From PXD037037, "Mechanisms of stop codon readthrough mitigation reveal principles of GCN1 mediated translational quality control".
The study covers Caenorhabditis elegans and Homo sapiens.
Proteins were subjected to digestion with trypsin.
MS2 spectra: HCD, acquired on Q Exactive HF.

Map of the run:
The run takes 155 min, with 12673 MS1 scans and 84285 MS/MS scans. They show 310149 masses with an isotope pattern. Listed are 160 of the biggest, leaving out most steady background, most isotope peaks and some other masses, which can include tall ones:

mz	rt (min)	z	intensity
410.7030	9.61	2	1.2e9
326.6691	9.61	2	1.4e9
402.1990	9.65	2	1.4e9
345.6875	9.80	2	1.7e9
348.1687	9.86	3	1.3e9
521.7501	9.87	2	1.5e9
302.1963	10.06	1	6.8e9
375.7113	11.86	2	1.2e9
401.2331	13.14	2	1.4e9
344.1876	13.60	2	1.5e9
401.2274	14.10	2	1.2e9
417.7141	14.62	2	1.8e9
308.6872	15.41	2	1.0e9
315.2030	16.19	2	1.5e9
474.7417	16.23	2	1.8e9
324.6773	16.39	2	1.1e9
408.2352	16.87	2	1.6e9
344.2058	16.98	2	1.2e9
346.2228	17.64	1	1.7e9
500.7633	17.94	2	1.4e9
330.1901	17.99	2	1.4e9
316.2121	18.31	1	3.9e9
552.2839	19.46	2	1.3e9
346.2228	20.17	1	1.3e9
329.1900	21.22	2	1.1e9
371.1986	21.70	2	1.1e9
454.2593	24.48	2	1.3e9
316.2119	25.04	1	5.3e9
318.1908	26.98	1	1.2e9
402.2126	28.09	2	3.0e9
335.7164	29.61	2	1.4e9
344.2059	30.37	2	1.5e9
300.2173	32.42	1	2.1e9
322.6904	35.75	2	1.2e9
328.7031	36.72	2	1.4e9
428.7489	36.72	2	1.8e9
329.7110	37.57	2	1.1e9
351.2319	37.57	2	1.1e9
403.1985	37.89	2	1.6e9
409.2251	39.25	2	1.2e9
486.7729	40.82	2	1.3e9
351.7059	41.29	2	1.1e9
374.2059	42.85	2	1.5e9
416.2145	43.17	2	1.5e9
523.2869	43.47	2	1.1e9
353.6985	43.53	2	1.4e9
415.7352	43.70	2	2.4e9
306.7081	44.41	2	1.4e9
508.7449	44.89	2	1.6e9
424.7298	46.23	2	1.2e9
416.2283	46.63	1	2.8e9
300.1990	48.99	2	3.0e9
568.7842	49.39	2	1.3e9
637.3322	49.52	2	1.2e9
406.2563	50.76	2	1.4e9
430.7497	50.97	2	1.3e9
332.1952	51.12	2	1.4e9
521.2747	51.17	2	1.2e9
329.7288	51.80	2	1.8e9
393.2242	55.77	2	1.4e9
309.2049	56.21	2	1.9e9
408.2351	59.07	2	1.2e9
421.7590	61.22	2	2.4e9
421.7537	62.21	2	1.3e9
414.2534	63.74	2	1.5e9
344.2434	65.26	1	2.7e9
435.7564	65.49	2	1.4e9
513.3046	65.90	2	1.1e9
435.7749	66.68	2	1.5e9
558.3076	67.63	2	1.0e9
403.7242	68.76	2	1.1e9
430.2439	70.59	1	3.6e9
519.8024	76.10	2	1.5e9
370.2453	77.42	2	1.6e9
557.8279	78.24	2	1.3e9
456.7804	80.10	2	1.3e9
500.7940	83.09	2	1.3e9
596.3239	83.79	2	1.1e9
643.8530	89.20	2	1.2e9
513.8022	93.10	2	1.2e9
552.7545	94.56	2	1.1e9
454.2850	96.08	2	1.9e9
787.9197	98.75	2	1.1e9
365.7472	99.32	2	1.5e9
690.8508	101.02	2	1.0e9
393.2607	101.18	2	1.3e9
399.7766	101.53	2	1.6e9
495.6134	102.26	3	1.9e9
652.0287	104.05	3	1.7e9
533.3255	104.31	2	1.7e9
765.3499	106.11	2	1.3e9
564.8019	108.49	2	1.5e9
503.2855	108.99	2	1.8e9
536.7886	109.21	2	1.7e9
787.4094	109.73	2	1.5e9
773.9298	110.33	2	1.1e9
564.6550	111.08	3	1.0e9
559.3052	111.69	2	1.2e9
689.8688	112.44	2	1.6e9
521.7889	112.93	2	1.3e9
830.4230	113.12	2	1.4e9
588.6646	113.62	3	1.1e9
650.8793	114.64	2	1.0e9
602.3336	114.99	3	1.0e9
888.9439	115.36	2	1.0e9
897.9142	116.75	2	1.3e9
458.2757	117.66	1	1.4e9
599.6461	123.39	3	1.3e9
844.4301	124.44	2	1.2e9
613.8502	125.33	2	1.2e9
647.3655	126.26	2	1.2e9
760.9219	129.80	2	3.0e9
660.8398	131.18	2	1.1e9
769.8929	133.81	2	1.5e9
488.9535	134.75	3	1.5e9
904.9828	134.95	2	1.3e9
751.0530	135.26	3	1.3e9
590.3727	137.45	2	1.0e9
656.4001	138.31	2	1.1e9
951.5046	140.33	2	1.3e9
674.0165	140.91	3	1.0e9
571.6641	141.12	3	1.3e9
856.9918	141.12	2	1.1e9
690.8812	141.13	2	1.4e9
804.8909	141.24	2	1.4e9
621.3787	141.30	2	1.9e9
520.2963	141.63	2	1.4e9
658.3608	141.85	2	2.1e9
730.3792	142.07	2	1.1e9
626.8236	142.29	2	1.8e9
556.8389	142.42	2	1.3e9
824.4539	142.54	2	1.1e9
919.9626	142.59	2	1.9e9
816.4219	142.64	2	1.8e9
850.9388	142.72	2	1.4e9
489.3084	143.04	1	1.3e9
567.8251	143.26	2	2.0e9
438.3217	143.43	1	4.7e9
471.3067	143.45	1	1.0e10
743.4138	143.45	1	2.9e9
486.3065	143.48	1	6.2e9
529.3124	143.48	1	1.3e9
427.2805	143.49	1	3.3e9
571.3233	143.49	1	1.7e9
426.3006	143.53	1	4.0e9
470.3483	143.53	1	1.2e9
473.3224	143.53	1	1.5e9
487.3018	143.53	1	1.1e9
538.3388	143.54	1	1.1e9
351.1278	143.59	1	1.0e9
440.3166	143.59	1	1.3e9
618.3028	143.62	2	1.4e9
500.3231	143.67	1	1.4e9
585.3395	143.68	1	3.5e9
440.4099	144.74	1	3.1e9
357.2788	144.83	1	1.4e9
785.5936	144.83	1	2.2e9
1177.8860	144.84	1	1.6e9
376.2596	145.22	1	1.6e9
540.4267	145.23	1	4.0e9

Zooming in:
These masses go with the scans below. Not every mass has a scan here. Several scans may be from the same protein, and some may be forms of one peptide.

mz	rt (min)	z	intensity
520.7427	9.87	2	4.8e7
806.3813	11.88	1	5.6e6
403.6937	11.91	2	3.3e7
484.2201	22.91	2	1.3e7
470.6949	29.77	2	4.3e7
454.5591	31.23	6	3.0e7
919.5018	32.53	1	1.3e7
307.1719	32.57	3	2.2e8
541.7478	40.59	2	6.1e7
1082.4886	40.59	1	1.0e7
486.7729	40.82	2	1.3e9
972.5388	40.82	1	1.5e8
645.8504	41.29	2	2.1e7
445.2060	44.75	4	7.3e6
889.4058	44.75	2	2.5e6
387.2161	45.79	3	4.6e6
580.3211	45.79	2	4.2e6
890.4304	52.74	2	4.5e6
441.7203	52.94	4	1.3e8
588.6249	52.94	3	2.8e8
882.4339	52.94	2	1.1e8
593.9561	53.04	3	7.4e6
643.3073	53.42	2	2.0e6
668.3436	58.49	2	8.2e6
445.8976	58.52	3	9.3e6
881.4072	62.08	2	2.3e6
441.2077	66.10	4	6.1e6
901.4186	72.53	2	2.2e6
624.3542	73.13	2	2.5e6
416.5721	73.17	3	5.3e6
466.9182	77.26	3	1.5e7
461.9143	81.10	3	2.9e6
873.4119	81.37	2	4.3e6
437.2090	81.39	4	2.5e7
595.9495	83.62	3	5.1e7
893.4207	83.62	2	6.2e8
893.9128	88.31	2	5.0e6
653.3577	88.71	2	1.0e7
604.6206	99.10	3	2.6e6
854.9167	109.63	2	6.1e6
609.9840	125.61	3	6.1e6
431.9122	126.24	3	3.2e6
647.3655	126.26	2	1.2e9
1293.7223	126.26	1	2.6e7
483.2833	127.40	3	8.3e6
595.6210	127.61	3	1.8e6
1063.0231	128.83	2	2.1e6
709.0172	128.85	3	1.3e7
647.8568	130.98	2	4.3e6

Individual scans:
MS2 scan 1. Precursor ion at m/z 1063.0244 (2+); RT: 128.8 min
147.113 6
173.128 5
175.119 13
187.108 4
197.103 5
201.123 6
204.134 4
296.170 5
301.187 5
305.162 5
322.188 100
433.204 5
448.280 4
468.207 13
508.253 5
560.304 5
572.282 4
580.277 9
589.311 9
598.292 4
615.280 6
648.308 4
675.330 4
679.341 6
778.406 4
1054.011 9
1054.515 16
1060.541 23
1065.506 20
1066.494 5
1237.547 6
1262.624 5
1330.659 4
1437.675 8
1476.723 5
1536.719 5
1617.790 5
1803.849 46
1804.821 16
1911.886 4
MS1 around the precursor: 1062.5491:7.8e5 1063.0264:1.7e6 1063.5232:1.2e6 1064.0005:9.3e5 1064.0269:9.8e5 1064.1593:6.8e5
Proposed sequence: GRVFEVSLGDLNNSEADFR [probable]
From: Small ribosomal subunit protein eS1 (rps-3A, P48154)
Matched peaks:
322.19: y2
1803.85: b17
1060.54: b10
1065.51: y9
1054.52: parent-NH3²⁺
175.12: y1
589.31: b5
1054.01: parent-H2O²⁺
1437.68: y13
201.12: int. SL
1237.55: y11
508.25: y4
1536.72: y14
296.17: b3-NH3
197.10: b2-NH3
1617.79: b15
173.13: int. SL-CO
305.16: y2-NH3
1911.89: y17
572.28: b5-NH3
187.11: int. VS

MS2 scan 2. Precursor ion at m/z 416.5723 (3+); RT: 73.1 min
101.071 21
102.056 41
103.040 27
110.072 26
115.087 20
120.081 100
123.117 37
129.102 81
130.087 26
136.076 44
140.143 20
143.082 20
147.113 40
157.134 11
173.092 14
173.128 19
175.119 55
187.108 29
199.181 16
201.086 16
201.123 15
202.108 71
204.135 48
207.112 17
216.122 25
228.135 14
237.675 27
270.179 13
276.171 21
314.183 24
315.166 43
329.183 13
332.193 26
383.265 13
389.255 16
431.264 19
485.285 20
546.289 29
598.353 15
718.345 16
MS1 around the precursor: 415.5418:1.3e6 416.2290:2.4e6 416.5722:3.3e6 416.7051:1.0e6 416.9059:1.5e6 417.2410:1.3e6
Proposed sequence: FKLIAEDVQGK [secure]
From: Small ribosomal subunit protein eS1 (rps-3A, P48154)
Matched peaks:
120.08: immonium F
129.10: y1-H2O
204.14: y2
315.17: y3-NH3
102.06: immonium E
147.11: y1
546.29: y5
187.11: y2-NH3
130.09: y1-NH3
332.19: y3
314.18: y3-H2O
276.17: b2
101.07: immonium Q
431.26: y4
389.26: b3

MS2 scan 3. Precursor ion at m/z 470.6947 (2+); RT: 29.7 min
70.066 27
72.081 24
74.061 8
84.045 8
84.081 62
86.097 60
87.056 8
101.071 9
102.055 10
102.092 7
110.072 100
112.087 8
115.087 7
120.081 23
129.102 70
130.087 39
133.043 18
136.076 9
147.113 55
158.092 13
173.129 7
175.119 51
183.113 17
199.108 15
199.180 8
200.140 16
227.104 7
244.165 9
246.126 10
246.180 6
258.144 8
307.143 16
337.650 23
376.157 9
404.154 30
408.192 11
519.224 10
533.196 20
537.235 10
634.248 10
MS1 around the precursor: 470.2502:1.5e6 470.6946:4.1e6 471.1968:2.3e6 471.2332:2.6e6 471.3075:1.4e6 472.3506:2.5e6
Proposed sequence: unidentified

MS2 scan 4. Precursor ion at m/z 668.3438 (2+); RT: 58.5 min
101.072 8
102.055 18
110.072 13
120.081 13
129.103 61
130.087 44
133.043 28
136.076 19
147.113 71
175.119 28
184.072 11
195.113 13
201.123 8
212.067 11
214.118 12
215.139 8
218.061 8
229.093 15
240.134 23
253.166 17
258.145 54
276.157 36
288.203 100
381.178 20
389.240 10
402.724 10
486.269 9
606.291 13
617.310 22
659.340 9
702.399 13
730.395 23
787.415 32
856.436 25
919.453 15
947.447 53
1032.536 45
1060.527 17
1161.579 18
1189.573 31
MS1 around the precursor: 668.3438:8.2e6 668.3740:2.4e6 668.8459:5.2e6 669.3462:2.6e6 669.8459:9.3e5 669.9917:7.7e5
Proposed sequence: IRSEMIGC[+57.0215]IEK [secure]
From: Small ribosomal subunit protein eS1 (rps-3A, P48154)
Matched peaks:
147.11: y1
129.10: y1-H2O
258.15: y2-H2O
947.45: b8
1032.54: a9
130.09: y1-NH3
276.16: y2
787.42: b7
1189.57: b10
133.04: immonium C(cam)
730.40: b6
617.31: b5
102.06: immonium E
1161.58: a10
1060.53: b9
253.17: b2-NH3
919.45: a8
606.29: y5
702.40: a6
389.24: y3
486.27: b4
659.34: parent-H2O²⁺
218.06: int. GC[+57.0215]

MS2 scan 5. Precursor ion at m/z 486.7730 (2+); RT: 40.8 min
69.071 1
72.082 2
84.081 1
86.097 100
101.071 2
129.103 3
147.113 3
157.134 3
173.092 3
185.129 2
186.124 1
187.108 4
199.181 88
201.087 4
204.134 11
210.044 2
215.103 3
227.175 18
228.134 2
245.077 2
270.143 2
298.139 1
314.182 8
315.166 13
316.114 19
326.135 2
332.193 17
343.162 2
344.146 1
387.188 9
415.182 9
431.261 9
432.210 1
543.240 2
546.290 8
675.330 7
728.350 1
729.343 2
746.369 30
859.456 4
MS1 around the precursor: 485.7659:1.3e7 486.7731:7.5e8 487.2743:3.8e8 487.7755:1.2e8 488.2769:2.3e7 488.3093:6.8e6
Compared with scan 2, this peptide measures about 275.16 Da lighter. Shared peaks include scan 2's y1, y2, y3, y4 and y5.
Proposed sequence: LIAEDVQGK [secure]
From: Small ribosomal subunit protein eS1 (rps-3A, P48154)
Matched peaks:
86.10: immonium L/I
199.18: a2
746.37: y7
316.11: int. AED
227.18: b2
332.19: y3
315.17: y3-NH3
204.13: y2
415.18: int. AEDV
431.26: y4
314.18: y3-H2O
546.29: y5
675.33: y6
187.11: y2-NH3
201.09: int. AE
859.46: y8
129.10: y1-H2O
215.10: int. DV
173.09: int. AE-CO
157.13: int. IA-CO
147.11: y1
185.13: int. IA
343.16: int. DVQ
101.07: immonium Q
72.08: immonium V
228.13: int. VQ
729.34: y7-NH3
245.08: int. ED
326.14: int. EDV-H2O
84.08: immonium K-NH3
186.12: y2-H2O
728.35: y7-H2O
344.15: int. EDV

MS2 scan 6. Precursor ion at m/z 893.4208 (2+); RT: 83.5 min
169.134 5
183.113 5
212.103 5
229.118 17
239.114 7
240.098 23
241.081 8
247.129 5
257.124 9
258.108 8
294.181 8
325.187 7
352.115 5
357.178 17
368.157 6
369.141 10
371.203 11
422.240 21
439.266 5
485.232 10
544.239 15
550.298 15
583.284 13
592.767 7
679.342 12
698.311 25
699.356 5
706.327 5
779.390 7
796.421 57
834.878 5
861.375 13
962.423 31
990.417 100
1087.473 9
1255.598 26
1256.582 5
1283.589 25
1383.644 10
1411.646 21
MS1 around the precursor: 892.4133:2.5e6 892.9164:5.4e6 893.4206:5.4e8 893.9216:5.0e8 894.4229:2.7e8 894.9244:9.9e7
Proposed sequence: VDRPDDYEPPVQQEV [secure]
From: Small ribosomal subunit protein eS1 (rps-3A, P48154)
Matched peaks:
990.42: b8
796.42: y7
962.42: a8
1255.60: a11
698.31: b6
1283.59: b11
240.10: int. QE-H2O
422.24: int. PPVQ
1411.65: b12
229.12: y2-H2O
357.18: y3-H2O
544.24: b9²⁺
550.30: int. PPVQQ
583.28: b5
861.38: b7
679.34: int. PPVQQE
371.20: b3
485.23: y4-H2O
257.12: int. QQ
1087.47: b9
294.18: int. PPV
258.11: int. QE
779.39: y7-NH3
592.77: b10²⁺
325.19: int. PVQ
834.88: b14²⁺
247.13: y2
706.33: b12²⁺

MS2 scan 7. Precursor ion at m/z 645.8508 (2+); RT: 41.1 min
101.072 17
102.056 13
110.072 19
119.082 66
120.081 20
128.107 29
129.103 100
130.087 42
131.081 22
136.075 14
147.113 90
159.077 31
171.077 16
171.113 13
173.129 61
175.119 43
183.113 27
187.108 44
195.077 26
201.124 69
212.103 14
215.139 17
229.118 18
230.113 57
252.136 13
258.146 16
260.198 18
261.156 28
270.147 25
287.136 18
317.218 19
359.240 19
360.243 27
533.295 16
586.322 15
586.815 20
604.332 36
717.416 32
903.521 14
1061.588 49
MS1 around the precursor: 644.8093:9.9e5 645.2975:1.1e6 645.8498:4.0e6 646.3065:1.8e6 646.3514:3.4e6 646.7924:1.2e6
Proposed sequence: TQGTK[+58.0055]IASEGLK [favoured]
From: Small ribosomal subunit protein eS1 (rps-3A, P48154), if the peptide is right
Matched peaks:
129.10: y1-H2O
147.11: y1
230.11: b2
1061.59: y10
130.09: y1-NH3
604.33: y6
717.42: y7
586.82: y11-NH3²⁺
317.22: y3
287.14: b3
260.20: y2
101.07: immonium Q
533.30: y5
586.32: y6-H2O
903.52: y8
212.10: b2-H2O
102.06: immonium E

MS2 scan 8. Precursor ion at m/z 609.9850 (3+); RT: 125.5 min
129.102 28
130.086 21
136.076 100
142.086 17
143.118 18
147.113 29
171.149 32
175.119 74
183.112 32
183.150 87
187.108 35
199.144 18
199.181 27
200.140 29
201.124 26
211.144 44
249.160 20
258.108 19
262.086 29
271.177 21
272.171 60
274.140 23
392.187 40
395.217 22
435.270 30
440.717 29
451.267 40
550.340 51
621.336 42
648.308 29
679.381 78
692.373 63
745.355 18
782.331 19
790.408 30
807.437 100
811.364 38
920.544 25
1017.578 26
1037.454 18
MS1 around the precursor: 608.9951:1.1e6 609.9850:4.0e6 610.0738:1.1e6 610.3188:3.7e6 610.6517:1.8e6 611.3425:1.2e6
Proposed sequence: TC[+57.0215]SK[+58.0055]LYPLQEVYIR [favoured]
From: Small ribosomal subunit protein eS1 (rps-3A, P48154), if the peptide is right
Matched peaks:
807.44: y6
136.08: immonium Y
183.15: int. PL-CO
679.38: y5
175.12: y1
550.34: y4
211.14: int. PL
451.27: y3
811.36: b6
790.41: y6-NH3
648.31: b5
262.09: b2
1017.58: y8
274.14: int. SK[+58.0055]
395.22: y6-H2O²⁺
271.18: y2-NH3
258.11: int. QE

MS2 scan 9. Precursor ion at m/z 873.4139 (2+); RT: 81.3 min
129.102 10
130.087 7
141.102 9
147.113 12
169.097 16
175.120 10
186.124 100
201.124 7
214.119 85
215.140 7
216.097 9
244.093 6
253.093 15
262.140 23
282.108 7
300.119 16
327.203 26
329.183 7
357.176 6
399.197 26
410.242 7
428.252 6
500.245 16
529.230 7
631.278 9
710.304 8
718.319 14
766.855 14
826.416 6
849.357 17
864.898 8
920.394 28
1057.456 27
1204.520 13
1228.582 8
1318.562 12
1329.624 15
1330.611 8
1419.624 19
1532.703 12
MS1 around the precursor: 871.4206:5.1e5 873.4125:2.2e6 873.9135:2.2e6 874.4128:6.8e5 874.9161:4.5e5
Proposed sequence: NVLTNFHAMSMTHDK [secure]
From: Small ribosomal subunit protein eS1 (rps-3A, P48154)
Matched peaks:
186.12: a2
214.12: b2
920.39: y8
1057.46: y9
399.20: y3
327.20: b3
262.14: y2
1419.62: y12
849.36: y7
500.25: y4
1329.62: b12-H2O
253.09: int. HD
718.32: y6
766.86: y13²⁺
1204.52: y10
147.11: y1
1532.70: y13
1318.56: y11
129.10: y1-H2O
631.28: y5
216.10: int. TN
1330.61: b12-NH3
864.90: parent-NH3²⁺
710.30: y12²⁺
529.23: y9²⁺
130.09: y1-NH3
215.14: int. LT
329.18: int. LTN
410.24: b4-H2O
826.42: b7
428.25: b4

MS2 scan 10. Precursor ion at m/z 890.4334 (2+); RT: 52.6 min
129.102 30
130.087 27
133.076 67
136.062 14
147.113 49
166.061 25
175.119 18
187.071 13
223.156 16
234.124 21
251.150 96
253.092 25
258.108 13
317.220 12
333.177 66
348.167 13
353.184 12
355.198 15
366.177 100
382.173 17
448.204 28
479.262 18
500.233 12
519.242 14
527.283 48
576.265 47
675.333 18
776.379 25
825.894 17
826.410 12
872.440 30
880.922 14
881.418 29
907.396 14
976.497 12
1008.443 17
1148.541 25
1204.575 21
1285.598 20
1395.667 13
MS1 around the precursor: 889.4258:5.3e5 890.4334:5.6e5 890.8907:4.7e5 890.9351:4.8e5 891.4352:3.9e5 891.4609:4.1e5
Proposed sequence: LHDLH[+15.9949]GDSITVGADGEK [favoured]
From: Small ribosomal subunit protein eS1 (rps-3A, P48154), if the peptide is right
Matched peaks:
366.18: b3
251.15: b2
333.18: y3
147.11: y1
576.27: y6
872.44: y9-NH3
129.10: y1-H2O
881.42: parent-H2O²⁺
448.20: y4
130.09: y1-NH3
776.38: y8
253.09: int. HD
1148.54: y12
479.26: b4
675.33: y7
382.17: int. DLH[+15.9949]
223.16: a2
519.24: y5
187.07: int. AD
348.17: b3-H2O
976.50: y10

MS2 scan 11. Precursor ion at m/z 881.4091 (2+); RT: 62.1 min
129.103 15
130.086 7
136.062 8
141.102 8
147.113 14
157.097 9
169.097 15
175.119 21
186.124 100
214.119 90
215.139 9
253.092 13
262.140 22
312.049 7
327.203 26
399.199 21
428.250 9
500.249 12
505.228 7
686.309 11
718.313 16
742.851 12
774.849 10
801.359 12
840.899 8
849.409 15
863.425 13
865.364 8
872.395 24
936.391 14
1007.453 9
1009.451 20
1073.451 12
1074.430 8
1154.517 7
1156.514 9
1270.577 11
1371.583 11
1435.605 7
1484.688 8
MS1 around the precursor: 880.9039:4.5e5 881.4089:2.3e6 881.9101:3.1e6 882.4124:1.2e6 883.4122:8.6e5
Relative to scan 9, this peptide measures about 15.99 Da heavier. The peaks in common include scan 9's b2, b3, b4, y1, y2, y3, y4 and y6. Moved by the same mass, divided by the ion's charge: scan 9's y7 to 865.36, y8 to 936.39, y9 to 1073.45, y12 to 1435.61, y13²⁺ to 774.85.
Proposed sequence: NVLTNFHAM[+15.9949]SMTHDK [favoured] / NVLTNFHAMSM[+15.9949]THDK [outside chance]
From: Small ribosomal subunit protein eS1 (rps-3A, P48154)
Matched peaks, assuming the first:
186.12: a2
214.12: b2
327.20: b3
872.40: parent-H2O²⁺
262.14: y2
399.20: y3
1009.45: y9-CH4SO
718.31: y6
129.10: y1-H2O
849.41: parent-CH4SO²⁺
147.11: y1
936.39: y8
253.09: int. HD
500.25: y4
1073.45: y9
801.36: y7-CH4SO
742.85: y13-CH4SO²⁺
774.85: y13²⁺
1156.51: y10-CH4SO
428.25: b4
215.14: int. LT
865.36: y7
1484.69: y13-CH4SO
1435.61: y12
130.09: y1-NH3

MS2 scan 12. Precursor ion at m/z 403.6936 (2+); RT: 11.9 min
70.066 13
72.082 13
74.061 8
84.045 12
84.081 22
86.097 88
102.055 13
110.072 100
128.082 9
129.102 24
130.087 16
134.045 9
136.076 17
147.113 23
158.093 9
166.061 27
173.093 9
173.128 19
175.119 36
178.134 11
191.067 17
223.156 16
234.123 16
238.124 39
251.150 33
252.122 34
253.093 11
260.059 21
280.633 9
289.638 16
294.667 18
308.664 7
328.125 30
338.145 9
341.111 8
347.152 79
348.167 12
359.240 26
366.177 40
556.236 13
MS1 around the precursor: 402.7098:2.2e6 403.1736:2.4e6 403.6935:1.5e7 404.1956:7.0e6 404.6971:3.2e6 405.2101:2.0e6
Proposed sequence: LHDLHGD [secure]
From: Small ribosomal subunit protein eS1 (rps-3A, P48154)
Matched peaks:
110.07: immonium H
86.10: immonium L/I
347.15: y6²⁺
366.18: b3
251.15: b2
328.13: y3
191.07: y2
223.16: a2
556.24: y5
348.17: b3-H2O
253.09: int. HD
338.15: y6-H2O²⁺
134.05: y1
308.66: b5²⁺

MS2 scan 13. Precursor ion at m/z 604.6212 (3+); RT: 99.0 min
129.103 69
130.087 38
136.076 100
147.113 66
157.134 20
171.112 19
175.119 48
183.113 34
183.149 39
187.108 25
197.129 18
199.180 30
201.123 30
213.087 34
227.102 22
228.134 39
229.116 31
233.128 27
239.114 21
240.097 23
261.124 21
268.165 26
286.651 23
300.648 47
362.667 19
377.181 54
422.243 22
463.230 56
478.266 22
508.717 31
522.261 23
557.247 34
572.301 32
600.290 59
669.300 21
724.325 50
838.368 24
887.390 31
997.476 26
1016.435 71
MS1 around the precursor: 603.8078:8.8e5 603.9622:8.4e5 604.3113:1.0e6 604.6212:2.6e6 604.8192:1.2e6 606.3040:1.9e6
Proposed sequence: [+26.0157]-VDRPDDYEPPVQQEV [outside chance]
From: Small ribosomal subunit protein eS1 (rps-3A, P48154), if the peptide is right
Matched peaks:
136.08: immonium Y
1016.44: b8
724.33: b6
557.25: b9²⁺
229.12: y2-H2O
887.39: b7
508.72: b8²⁺
422.24: int. PPVQ
362.67: b6²⁺

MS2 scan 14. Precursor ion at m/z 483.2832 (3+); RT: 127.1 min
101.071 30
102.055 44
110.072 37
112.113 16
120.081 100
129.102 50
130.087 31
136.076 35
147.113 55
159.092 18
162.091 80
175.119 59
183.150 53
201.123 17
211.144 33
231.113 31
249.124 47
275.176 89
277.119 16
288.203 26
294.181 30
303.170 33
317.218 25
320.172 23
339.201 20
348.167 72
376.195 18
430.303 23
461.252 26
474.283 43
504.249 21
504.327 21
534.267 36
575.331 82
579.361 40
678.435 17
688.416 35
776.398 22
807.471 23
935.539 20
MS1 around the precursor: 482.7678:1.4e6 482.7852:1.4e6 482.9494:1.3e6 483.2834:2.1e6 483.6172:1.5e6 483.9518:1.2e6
Proposed sequence: [+26.0157]-LYPLQEVYIRK [probable]
From: Small ribosomal subunit protein eS1 (rps-3A, P48154)
Matched peaks:
275.18: a2
147.11: y1
129.10: y1-H2O
102.06: immonium E
579.36: y4
136.08: immonium Y
303.17: b2
130.09: y1-NH3
101.07: immonium Q
807.47: y6
339.20: int. PLQ
935.54: y7
678.44: y5
112.11: a1

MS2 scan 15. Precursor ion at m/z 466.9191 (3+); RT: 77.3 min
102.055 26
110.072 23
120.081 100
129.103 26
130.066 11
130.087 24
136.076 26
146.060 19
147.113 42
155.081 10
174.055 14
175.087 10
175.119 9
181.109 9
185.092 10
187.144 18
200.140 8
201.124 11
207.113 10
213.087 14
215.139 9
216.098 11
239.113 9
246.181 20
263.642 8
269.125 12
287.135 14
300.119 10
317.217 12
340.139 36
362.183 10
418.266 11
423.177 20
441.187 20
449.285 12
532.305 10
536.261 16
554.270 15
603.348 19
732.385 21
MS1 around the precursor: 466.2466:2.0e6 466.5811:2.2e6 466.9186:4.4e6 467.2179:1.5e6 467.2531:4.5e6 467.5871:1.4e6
Proposed sequence: W[+15.9949]HTLIEANTAVK [uncertain] / WH[+15.9949]TLIEANTAVK [outside chance]
From: Small ribosomal subunit protein eS1 (rps-3A, P48154), if the peptide is right
Matched peaks, assuming the first:
147.11: y1
340.14: b2
129.10: y1-H2O
102.06: immonium E
130.09: y1-NH3
110.07: immonium H
732.39: y7
441.19: b3
246.18: y2
423.18: b3-H2O
603.35: y6
187.14: int. TL-CO
536.26: b4-H2O
554.27: b4
287.14: int. ANT
317.22: y3
269.13: int. ANT-H2O
201.12: y4-NH3²⁺
418.27: y4
216.10: int. NT
532.31: y5
175.09: a1
239.11: int. HT
215.14: int. TL

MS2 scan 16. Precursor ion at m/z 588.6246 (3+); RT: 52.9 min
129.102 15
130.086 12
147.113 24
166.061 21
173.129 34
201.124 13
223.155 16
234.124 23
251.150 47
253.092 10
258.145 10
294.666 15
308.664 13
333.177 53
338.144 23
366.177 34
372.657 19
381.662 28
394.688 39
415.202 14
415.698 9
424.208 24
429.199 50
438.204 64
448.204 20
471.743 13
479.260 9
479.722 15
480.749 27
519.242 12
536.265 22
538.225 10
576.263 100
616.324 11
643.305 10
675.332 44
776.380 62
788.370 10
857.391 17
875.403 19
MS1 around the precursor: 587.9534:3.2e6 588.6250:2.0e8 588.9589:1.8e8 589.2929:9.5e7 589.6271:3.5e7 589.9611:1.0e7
Against scan 12, the neutral mass is about 957.48 Da heavier. Shared peaks include scan 12's b2, b3 and b5²⁺.
Proposed sequence: LHDLHGDSITVGADGEK [secure]
From: Small ribosomal subunit protein eS1 (rps-3A, P48154)
Matched peaks:
576.26: y6
438.20: b8²⁺
776.38: y8
333.18: y3
429.20: b8-H2O²⁺
251.15: b2
675.33: y7
394.69: b7²⁺
173.13: int. SI-CO
366.18: b3
147.11: y1
536.27: b10-H2O²⁺
448.20: y4
875.40: b8
857.39: b8-H2O
223.16: a2
129.10: y1-H2O
201.12: int. SI
308.66: b5²⁺
130.09: y1-NH3
519.24: y5
616.32: b5
258.15: y2-H2O
253.09: int. HD
643.31: y13²⁺
788.37: b7
479.26: b4

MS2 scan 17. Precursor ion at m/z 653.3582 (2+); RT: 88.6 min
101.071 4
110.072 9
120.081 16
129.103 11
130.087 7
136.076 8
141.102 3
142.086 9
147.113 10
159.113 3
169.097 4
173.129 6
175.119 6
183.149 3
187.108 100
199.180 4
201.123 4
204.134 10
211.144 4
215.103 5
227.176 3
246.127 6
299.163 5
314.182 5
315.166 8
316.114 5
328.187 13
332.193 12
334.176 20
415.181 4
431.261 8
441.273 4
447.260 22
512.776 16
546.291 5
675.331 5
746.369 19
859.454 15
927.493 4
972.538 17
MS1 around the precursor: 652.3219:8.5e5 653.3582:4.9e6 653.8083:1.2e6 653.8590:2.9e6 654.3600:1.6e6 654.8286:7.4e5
Against scan 2, the neutral mass is about 58.01 Da heavier. Shared peaks include scan 2's y1, y2, y3, y4 and y5. Shifted by that mass: scan 2's b2 to 334.18, b3 to 447.26.
Proposed sequence: FK[+58.0055]LIAEDVQGK [favoured]
From: Small ribosomal subunit protein eS1 (rps-3A, P48154), if the peptide is right
Matched peaks:
187.11: y2-NH3
447.26: b3
334.18: b2
746.37: y7
972.54: y9
120.08: immonium F
859.45: y8
332.19: y3
129.10: y1-H2O
147.11: y1
204.13: y2
431.26: y4
315.17: y3-NH3
130.09: y1-NH3
314.18: y3-H2O
316.11: int. AED
675.33: y6
546.29: y5
215.10: int. DV
415.18: int. AEDV
101.07: immonium Q
199.18: int. LI-CO
227.18: int. LI

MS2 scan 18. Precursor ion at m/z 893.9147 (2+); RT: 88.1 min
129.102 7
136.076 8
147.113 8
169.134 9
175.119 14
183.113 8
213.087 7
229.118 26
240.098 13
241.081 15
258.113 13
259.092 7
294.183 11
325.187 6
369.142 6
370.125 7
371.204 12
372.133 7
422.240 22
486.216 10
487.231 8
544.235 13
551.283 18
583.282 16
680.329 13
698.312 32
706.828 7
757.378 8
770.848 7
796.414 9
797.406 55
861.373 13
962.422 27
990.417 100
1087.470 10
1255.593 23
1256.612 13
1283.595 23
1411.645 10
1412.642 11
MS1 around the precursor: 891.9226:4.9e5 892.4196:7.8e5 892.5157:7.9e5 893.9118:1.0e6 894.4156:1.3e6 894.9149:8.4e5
Against scan 6, the neutral mass is about 0.99 Da heavier. The peaks in common include scan 6's b3, b5, b6, b7, b8, b9, b9²⁺ and b11. Shifted by that mass, divided by the ion's charge: scan 6's b12 to 1412.64, b12²⁺ to 706.83, y7 to 797.41.
Proposed sequence: VDRPDDYEPPVQ[+0.9840]QEV [favoured] / VDRPDDYEPPVQQ[+0.9840]EV [outside chance]
From: Small ribosomal subunit protein eS1 (rps-3A, P48154)
Matched peaks, assuming the first:
990.42: b8
797.41: y7
698.31: b6
962.42: a8
229.12: y2-H2O
1283.60: b11
1255.59: a11
551.28: int. PPVQ[+0.9840]Q
583.28: b5
680.33: int. PPVQ[+0.9840]QE
861.37: b7
544.24: b9²⁺
371.20: b3
294.18: int. PPV
1412.64: b12
1087.47: b9
486.22: y4-H2O
136.08: immonium Y
213.09: int. PD
706.83: b12²⁺
770.85: b13²⁺

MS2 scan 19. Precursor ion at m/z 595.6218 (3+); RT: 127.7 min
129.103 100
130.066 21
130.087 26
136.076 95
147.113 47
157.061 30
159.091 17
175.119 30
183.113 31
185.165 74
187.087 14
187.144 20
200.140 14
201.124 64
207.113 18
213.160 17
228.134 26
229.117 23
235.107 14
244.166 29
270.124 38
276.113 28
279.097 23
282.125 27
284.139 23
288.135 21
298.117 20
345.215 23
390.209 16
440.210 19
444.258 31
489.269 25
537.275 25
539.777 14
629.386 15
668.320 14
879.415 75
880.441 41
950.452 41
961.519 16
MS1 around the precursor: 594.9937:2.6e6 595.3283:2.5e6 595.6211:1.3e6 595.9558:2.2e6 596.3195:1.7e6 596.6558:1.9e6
Proposed sequence: EWYDIKAPNMFNTR [secure]
From: Small ribosomal subunit protein eS1 (rps-3A, P48154)
Matched peaks:
136.08: immonium Y
879.42: y7
950.45: y8
175.12: y1
537.28: y4
288.14: a2
298.12: b2-H2O
440.21: y7²⁺
159.09: immonium W
390.21: y3
539.78: y9²⁺
668.32: y5

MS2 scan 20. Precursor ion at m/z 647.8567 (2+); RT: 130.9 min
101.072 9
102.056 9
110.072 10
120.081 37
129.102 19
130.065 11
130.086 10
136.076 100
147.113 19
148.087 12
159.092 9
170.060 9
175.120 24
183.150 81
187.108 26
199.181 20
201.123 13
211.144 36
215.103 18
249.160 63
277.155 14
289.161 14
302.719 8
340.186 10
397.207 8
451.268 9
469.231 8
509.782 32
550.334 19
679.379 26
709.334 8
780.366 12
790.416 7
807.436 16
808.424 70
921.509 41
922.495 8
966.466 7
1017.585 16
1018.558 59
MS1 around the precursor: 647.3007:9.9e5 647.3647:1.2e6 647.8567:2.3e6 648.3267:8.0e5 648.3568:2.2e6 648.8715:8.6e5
Proposed sequence: LYPLQ[+0.9840]EVYIR [secure]
From: Small ribosomal subunit protein eS1 (rps-3A, P48154)
Matched peaks:
136.08: immonium Y
183.15: int. PL-CO
808.42: y6
249.16: a2
1018.56: y8
921.51: y7
211.14: int. PL
509.78: y8²⁺
679.38: y5
175.12: y1
550.33: y4
277.16: b2
340.19: y5²⁺
451.27: y3
102.06: immonium E
469.23: int. PLQ[+0.9840]E
790.42: y6-H2O

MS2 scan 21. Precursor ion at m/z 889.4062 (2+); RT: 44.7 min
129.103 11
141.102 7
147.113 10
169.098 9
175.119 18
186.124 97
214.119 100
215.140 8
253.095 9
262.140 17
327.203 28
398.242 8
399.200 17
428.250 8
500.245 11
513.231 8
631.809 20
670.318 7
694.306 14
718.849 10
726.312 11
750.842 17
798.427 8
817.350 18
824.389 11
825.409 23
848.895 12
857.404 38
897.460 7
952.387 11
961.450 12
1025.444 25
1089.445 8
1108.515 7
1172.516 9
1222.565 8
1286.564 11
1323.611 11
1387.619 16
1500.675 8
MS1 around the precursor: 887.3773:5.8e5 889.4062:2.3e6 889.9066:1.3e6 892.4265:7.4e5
Against scan 9, the neutral mass is about 31.98 Da heavier. Recurring here: scan 9's b2, b3, b4, y1, y2, y3 and y4. Shifted by that mass, divided by the ion's charge: scan 9's y8 to 952.39, y9 to 1089.45, y12²⁺ to 726.31.
Proposed sequence: NVLTNFHAM[+15.9949]SM[+15.9949]THDK [secure]
From: Small ribosomal subunit protein eS1 (rps-3A, P48154)
Matched peaks:
214.12: b2
186.12: a2
857.40: parent-CH4SO²⁺
327.20: b3
1025.44: y9-CH4SO
817.35: y7-CH4SO
399.20: y3
262.14: y2
694.31: y12-CH4SO²⁺
129.10: y1-H2O
952.39: y8
500.25: y4
1286.56: y11-CH4SO
726.31: y12²⁺
147.11: y1
253.10: int. HD
1172.52: y10-CH4SO
1089.45: y9
215.14: int. LT
428.25: b4
670.32: y6-CH4SO
897.46: b8

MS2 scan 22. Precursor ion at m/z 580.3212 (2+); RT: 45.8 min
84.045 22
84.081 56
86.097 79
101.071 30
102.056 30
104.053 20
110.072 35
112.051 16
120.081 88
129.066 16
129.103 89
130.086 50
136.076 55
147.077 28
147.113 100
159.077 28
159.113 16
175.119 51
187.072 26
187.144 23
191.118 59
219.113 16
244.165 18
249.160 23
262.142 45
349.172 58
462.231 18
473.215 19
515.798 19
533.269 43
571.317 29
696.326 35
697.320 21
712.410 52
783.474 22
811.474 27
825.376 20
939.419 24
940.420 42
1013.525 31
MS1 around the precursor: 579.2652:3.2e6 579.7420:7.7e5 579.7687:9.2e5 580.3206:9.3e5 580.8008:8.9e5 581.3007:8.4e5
Proposed sequence: ERELLAVSDK [secure]
From: SRRM2 protein homolog rsr-2 (rsr-2, Q9U213)
Matched peaks:
147.11: y1
129.10: y1-H2O
86.10: immonium L/I
349.17: y3
84.08: immonium K-NH3
130.09: y1-NH3
262.14: y2
1013.53: b9
102.06: a1
571.32: parent-H2O²⁺
811.47: b7
783.47: a7
84.05: immonium E-H2O
515.80: y9²⁺

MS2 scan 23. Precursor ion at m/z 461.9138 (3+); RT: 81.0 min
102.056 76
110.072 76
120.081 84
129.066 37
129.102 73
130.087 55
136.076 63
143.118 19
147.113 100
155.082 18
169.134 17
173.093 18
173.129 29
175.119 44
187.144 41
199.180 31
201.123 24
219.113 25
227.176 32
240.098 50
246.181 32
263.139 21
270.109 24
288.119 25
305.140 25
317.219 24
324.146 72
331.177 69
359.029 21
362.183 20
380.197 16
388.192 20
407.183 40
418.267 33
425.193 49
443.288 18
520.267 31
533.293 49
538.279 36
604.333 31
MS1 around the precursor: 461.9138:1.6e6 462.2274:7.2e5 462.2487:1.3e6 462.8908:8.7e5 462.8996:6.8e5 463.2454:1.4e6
Proposed sequence: WHTLIEAN[+0.9840]TAVK [secure]
From: Small ribosomal subunit protein eS1 (rps-3A, P48154)
Matched peaks:
147.11: y1
110.07: immonium H
102.06: immonium E
129.10: y1-H2O
324.15: b2
130.09: y1-NH3
533.29: y5
425.19: b3
407.18: b3-H2O
538.28: b4
418.27: y4
227.18: int. LI
246.18: y2
604.33: y6
520.27: b4-H2O
199.18: int. LI-CO
288.12: int. AN[+0.9840]T
270.11: int. AN[+0.9840]T-H2O
317.22: y3
201.12: y4-NH3²⁺
155.08: int. TA-H2O
173.09: int. TA

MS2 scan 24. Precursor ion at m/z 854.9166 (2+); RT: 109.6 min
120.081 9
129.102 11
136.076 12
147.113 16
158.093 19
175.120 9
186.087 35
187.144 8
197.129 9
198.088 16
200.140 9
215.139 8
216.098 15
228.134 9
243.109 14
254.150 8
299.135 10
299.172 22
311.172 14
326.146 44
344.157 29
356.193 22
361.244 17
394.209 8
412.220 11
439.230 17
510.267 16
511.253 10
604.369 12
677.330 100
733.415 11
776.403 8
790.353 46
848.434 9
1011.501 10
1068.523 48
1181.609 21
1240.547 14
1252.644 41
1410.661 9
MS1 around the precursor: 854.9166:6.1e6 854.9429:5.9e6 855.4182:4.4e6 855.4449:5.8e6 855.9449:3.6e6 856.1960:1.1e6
Proposed sequence: NALGLGEDYVPGSSMAK [probable]
From: SRRM2 protein homolog rsr-2 (rsr-2, Q9U213)
Matched peaks:
677.33: y7
186.09: b2
356.19: b4
299.17: b3
158.09: a2
147.11: y1
1240.55: y12
136.08: immonium Y
129.10: y1-H2O
1410.66: y14
200.14: y2-H2O
228.13: int. GLG
254.15: int. VPG
776.40: y8
Another precursor seems to contribute: GANTIAIGYDEGSVTLK, 2+, precursor 854.94. Ions: b3 243.11, b4 344.16, y3 361.24, y6 604.37, y8 848.43, y9 1011.50, y10 1068.52, y11 1181.61, y12 1252.64

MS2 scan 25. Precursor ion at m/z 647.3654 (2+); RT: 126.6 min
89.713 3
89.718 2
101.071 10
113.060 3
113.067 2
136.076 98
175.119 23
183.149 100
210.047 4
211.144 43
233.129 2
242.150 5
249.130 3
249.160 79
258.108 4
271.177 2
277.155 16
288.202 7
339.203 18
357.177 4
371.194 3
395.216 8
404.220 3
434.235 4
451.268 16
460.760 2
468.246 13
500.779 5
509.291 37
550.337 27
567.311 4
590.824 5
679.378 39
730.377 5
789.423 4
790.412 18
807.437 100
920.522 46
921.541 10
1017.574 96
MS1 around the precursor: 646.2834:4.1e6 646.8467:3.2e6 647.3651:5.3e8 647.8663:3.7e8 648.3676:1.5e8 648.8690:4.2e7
Compared with scan 20, this peptide measures about 0.98 Da lighter. The peaks in common include that scan's b2, y1, y3, y4 and y5. Moved by the same mass, divided by the ion's charge: scan 20's y6 to 807.44, y7 to 920.52, y8 to 1017.57, y8²⁺ to 509.29.
Proposed sequence: LYPLQEVYIR [secure]
From: Small ribosomal subunit protein eS1 (rps-3A, P48154)
Matched peaks:
183.15: int. PL-CO
807.44: y6
136.08: immonium Y
1017.57: y8
249.16: a2
920.52: y7
211.14: int. PL
679.38: y5
509.29: y8²⁺
550.34: y4
175.12: y1
339.20: int. PLQ
790.41: y6-NH3
451.27: y3
277.16: b2
468.25: int. PLQE
101.07: immonium Q
395.22: y6-H2O²⁺
288.20: y2
500.78: y8-NH3²⁺
590.82: y9²⁺
242.15: int. LQ
730.38: int. PLQEVY
789.42: y6-H2O
567.31: int. PLQEV
258.11: int. QE
357.18: int. QEV
434.24: y3-NH3
404.22: y6²⁺
371.19: int. LQE
271.18: y2-NH3
460.76: y7²⁺

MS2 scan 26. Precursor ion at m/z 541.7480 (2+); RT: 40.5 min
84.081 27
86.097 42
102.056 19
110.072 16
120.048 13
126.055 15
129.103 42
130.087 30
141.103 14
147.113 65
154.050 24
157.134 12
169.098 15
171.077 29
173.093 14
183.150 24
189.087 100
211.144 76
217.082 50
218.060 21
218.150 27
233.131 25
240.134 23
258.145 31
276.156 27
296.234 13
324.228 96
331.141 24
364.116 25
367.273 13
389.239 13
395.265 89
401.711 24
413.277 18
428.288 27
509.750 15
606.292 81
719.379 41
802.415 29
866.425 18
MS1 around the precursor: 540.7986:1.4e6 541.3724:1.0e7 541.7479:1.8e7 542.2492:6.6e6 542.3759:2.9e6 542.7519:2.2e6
Compared with scan 4, this peptide measures about 253.19 Da lighter. Shared peaks include scan 4's y1, y2, y3 and y5. Shifted by that mass: scan 4's b5 to 364.12 (b3 here).
Proposed sequence: SEM[+15.9949]IGC[+57.0215]IEK [secure]
From: Small ribosomal subunit protein eS1 (rps-3A, P48154)
Matched peaks:
189.09: a2
606.29: y5
147.11: y1
217.08: b2
129.10: y1-H2O
86.10: immonium L/I
719.38: y6
258.15: y2-H2O
130.09: y1-NH3
802.42: y7-CH4SO
276.16: y2
84.08: immonium K-NH3
364.12: b3
331.14: int. IGC[+57.0215]
218.06: int. GC[+57.0215]
102.06: immonium E
509.75: parent-CH4SO²⁺
389.24: y3

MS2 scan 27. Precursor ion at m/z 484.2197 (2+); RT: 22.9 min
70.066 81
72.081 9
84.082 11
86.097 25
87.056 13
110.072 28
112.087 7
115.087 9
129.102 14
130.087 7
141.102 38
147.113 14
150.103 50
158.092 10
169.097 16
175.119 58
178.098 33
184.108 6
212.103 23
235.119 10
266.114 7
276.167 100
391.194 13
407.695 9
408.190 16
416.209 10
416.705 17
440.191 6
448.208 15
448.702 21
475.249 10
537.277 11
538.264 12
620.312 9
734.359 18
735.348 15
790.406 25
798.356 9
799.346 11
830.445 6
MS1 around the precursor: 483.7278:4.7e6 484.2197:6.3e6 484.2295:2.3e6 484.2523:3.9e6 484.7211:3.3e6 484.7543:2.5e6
Proposed sequence: APNM[+15.9949]FN[+0.9840]TR [secure]
From: Small ribosomal subunit protein eS1 (rps-3A, P48154)
Matched peaks:
276.17: y2
70.07: immonium P
175.12: y1
141.10: a2
212.10: int. PN
448.70: y7²⁺
416.71: y7-CH4SO²⁺
169.10: b2
735.35: y6-CH4SO
87.06: immonium N
391.19: y3
538.26: y4
799.35: y6
158.09: y1-NH3
266.11: b3-NH3
112.09: immonium R-NH3
184.11: int. PN-CO
440.19: y7-NH3²⁺

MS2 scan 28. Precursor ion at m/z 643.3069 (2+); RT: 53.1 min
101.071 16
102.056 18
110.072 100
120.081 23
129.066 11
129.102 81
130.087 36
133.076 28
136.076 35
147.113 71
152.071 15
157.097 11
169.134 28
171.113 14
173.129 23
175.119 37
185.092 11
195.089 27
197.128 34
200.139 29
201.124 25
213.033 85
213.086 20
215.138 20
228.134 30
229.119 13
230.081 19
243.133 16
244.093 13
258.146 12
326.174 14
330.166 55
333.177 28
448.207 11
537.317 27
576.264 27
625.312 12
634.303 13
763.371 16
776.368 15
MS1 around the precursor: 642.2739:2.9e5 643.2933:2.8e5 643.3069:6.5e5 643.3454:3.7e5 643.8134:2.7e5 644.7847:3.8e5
Relative to scan 16, this peptide measures about 478.25 Da lighter. The peaks in common include scan 16's y1, y3, y4, y6 and y8.
Proposed sequence: HGDSITVGADGEK [secure]
From: Small ribosomal subunit protein eS1 (rps-3A, P48154)
Matched peaks:
110.07: immonium H
129.10: y1-H2O
147.11: y1
130.09: y1-NH3
228.13: int. VGA
333.18: y3
195.09: b2
576.26: y6
102.06: immonium E
776.37: y8
244.09: int. GAD
634.30: parent-H2O²⁺
258.15: y2-H2O
448.21: y4

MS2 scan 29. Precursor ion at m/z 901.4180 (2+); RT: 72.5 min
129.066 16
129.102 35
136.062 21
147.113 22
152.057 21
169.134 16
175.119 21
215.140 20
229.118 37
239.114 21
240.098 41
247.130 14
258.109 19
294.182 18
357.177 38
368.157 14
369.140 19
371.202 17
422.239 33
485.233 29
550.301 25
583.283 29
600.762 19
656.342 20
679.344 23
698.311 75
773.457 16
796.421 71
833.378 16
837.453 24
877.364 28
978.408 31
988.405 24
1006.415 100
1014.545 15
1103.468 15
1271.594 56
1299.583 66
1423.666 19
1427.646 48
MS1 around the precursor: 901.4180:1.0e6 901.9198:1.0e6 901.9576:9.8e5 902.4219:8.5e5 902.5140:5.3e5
Proposed sequence: no reliable match

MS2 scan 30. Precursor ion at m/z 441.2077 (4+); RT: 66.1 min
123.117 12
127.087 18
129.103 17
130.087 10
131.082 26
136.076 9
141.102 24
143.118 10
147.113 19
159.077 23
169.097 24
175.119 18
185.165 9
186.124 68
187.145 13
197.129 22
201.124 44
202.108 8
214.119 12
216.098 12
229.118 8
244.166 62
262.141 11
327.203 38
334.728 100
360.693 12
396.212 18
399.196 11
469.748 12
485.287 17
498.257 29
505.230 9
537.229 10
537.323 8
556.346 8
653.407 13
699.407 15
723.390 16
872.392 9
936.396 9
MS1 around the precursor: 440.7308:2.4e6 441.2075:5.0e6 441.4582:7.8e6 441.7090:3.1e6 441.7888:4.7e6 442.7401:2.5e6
Compared with scan 21, this peptide measures about 16.00 Da lighter. The peaks in common include that scan's b2, b3, y1, y2 and y3. Shifted by that mass: that scan's y8 to 936.40.
Proposed sequence: NVLTNFHAMSM[+15.9949]THDK [favoured] / NVLTNFHAM[+15.9949]SMTHDK [outside chance]
From: Small ribosomal subunit protein eS1 (rps-3A, P48154)
Matched peaks, assuming the first:
186.12: a2
327.20: b3
147.11: y1
129.10: y1-H2O
214.12: b2
262.14: y2
399.20: y3
130.09: y1-NH3
537.23: y9²⁺
936.40: y8
872.39: y8-CH4SO
505.23: y9-CH4SO²⁺

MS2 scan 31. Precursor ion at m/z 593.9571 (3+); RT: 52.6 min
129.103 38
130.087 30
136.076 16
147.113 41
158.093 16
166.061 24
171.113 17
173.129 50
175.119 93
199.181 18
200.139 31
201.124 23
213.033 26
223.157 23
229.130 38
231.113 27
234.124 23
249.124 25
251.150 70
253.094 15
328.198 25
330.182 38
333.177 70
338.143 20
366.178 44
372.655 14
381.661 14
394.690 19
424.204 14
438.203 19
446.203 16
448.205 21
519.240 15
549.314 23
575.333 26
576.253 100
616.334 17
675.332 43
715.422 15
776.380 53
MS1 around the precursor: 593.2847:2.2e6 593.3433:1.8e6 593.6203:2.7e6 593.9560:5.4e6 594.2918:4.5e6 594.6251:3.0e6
Compared with scan 16, the neutral mass is about 16.00 Da heavier. Shared peaks include scan 16's b2, b3, y1, y3, y4, y5, y7 and y8. Moved by the same mass, divided by the ion's charge: scan 16's b8²⁺ to 446.20.
Proposed sequence: LHDLH[+15.9949]GDSITVGADGEK [uncertain]
From: Small ribosomal subunit protein eS1 (rps-3A, P48154), if the peptide is right
Matched peaks:
333.18: y3
251.15: b2
776.38: y8
173.13: int. SI-CO
366.18: b3
675.33: y7
147.11: y1
129.10: y1-H2O
130.09: y1-NH3
201.12: int. SI
223.16: a2
448.21: y4
446.20: b8²⁺
253.09: int. HD
519.24: y5

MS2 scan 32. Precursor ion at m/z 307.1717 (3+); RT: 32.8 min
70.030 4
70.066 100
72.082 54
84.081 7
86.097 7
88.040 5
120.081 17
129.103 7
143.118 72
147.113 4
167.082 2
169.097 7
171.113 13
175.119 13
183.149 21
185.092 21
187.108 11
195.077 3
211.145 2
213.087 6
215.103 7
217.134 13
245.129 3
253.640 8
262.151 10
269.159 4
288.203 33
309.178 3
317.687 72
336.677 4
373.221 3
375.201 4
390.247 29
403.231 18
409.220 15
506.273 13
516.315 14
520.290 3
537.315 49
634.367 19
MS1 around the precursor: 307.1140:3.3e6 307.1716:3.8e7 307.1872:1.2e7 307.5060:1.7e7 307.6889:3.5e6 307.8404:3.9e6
Proposed sequence: AVDPFSRK [secure]
From: Small ribosomal subunit protein eS1 (rps-3A, P48154)
Matched peaks:
70.07: immonium P
143.12: a2
317.69: y5²⁺
72.08: immonium V
537.32: y4
390.25: y3
185.09: int. DP-CO
634.37: y5
120.08: immonium F
217.13: int. PF-CO
171.11: b2
187.11: int. VD-CO
215.10: int. VD
129.10: y1-H2O
84.08: immonium K-NH3
213.09: int. DP
88.04: immonium D
375.20: y6²⁺
269.16: y4²⁺
147.11: y1
520.29: y4-NH3
245.13: int. PF
373.22: y3-NH3
309.18: y5-NH3²⁺

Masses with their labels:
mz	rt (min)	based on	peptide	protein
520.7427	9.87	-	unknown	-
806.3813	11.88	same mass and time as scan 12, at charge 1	LHDLHGD	rps-3A
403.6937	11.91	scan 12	LHDLHGD	rps-3A
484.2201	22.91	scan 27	APNM[+15.9949]FN[+0.9840]TR	rps-3A
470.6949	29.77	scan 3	unknown	-
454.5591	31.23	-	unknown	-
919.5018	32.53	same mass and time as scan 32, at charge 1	AVDPFSRK	rps-3A
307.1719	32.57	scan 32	AVDPFSRK	rps-3A
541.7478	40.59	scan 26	SEM[+15.9949]IGC[+57.0215]IEK	rps-3A
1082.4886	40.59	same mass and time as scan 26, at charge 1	SEM[+15.9949]IGC[+57.0215]IEK	rps-3A
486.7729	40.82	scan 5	LIAEDVQGK	rps-3A
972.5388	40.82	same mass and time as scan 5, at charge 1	LIAEDVQGK	rps-3A
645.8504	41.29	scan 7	TQGTK[+58.0055]IASEGLK (uncertain)	rps-3A, if the peptide is right
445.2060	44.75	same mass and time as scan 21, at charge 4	NVLTNFHAM[+15.9949]SM[+15.9949]THDK	rps-3A
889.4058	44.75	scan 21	NVLTNFHAM[+15.9949]SM[+15.9949]THDK	rps-3A
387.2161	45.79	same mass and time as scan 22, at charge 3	ERELLAVSDK	rsr-2
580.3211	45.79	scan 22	ERELLAVSDK	rsr-2
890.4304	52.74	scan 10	LHDLH[+15.9949]GDSITVGADGEK (uncertain)	rps-3A, if the peptide is right
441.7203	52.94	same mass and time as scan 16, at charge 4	LHDLHGDSITVGADGEK	rps-3A
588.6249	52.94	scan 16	LHDLHGDSITVGADGEK	rps-3A
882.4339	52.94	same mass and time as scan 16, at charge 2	LHDLHGDSITVGADGEK	rps-3A
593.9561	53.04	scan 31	LHDLH[+15.9949]GDSITVGADGEK (uncertain)	rps-3A, if the peptide is right
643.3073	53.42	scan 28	HGDSITVGADGEK	rps-3A
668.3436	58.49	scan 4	IRSEMIGC[+57.0215]IEK	rps-3A
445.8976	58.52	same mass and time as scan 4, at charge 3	IRSEMIGC[+57.0215]IEK	rps-3A
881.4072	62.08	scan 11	NVLTNFHAM[+15.9949]SMTHDK (site uncertain)	rps-3A
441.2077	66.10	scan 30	NVLTNFHAMSM[+15.9949]THDK (site uncertain)	rps-3A
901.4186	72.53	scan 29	unknown	-
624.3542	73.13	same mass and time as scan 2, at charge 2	FKLIAEDVQGK	rps-3A
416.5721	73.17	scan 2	FKLIAEDVQGK	rps-3A
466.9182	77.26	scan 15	W[+15.9949]HTLIEANTAVK (uncertain)	rps-3A, if the peptide is right
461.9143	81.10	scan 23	WHTLIEAN[+0.9840]TAVK	rps-3A
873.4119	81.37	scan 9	NVLTNFHAMSMTHDK	rps-3A
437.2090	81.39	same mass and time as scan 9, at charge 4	NVLTNFHAMSMTHDK	rps-3A
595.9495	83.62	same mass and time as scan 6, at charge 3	VDRPDDYEPPVQQEV	rps-3A
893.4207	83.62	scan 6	VDRPDDYEPPVQQEV	rps-3A
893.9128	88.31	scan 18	VDRPDDYEPPVQ[+0.9840]QEV (site uncertain)	rps-3A
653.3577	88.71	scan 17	FK[+58.0055]LIAEDVQGK (uncertain)	rps-3A, if the peptide is right
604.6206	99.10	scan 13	[+26.0157]-VDRPDDYEPPVQQEV (only a guess)	rps-3A, if the peptide is right
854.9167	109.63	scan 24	NALGLGEDYVPGSSMAK	rsr-2
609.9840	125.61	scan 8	TC[+57.0215]SK[+58.0055]LYPLQEVYIR (uncertain)	rps-3A, if the peptide is right
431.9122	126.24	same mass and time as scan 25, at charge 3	LYPLQEVYIR	rps-3A
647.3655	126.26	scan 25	LYPLQEVYIR	rps-3A
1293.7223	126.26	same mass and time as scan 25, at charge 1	LYPLQEVYIR	rps-3A
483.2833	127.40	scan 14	[+26.0157]-LYPLQEVYIRK	rps-3A
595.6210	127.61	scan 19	EWYDIKAPNMFNTR	rps-3A
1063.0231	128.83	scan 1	GRVFEVSLGDLNNSEADFR	rps-3A
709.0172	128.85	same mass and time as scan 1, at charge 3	GRVFEVSLGDLNNSEADFR	rps-3A
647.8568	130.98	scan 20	LYPLQ[+0.9840]EVYIR	rps-3A

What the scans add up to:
- Scans 1, 2, 4, 5, 6, 9, 11, 12, 14, 16, 18, 19, 20, 21, 23, 25, 26, 27, 28, 30 and 32: 16 peptides of Small ribosomal subunit protein eS1 (rps-3A, P48154). These scans cover residues 19-40, 62-80, 82-107, 115-126, 162-172, 202-212 and 226-257 of its 257 residues. Scans 7, 8, 10, 13, 15, 17 and 31 may belong here too.
- Scans 22 and 24: 2 peptides of SRRM2 protein homolog rsr-2 (rsr-2, Q9U213). These scans cover residues 133-149 and 236-245 of its 425 residues.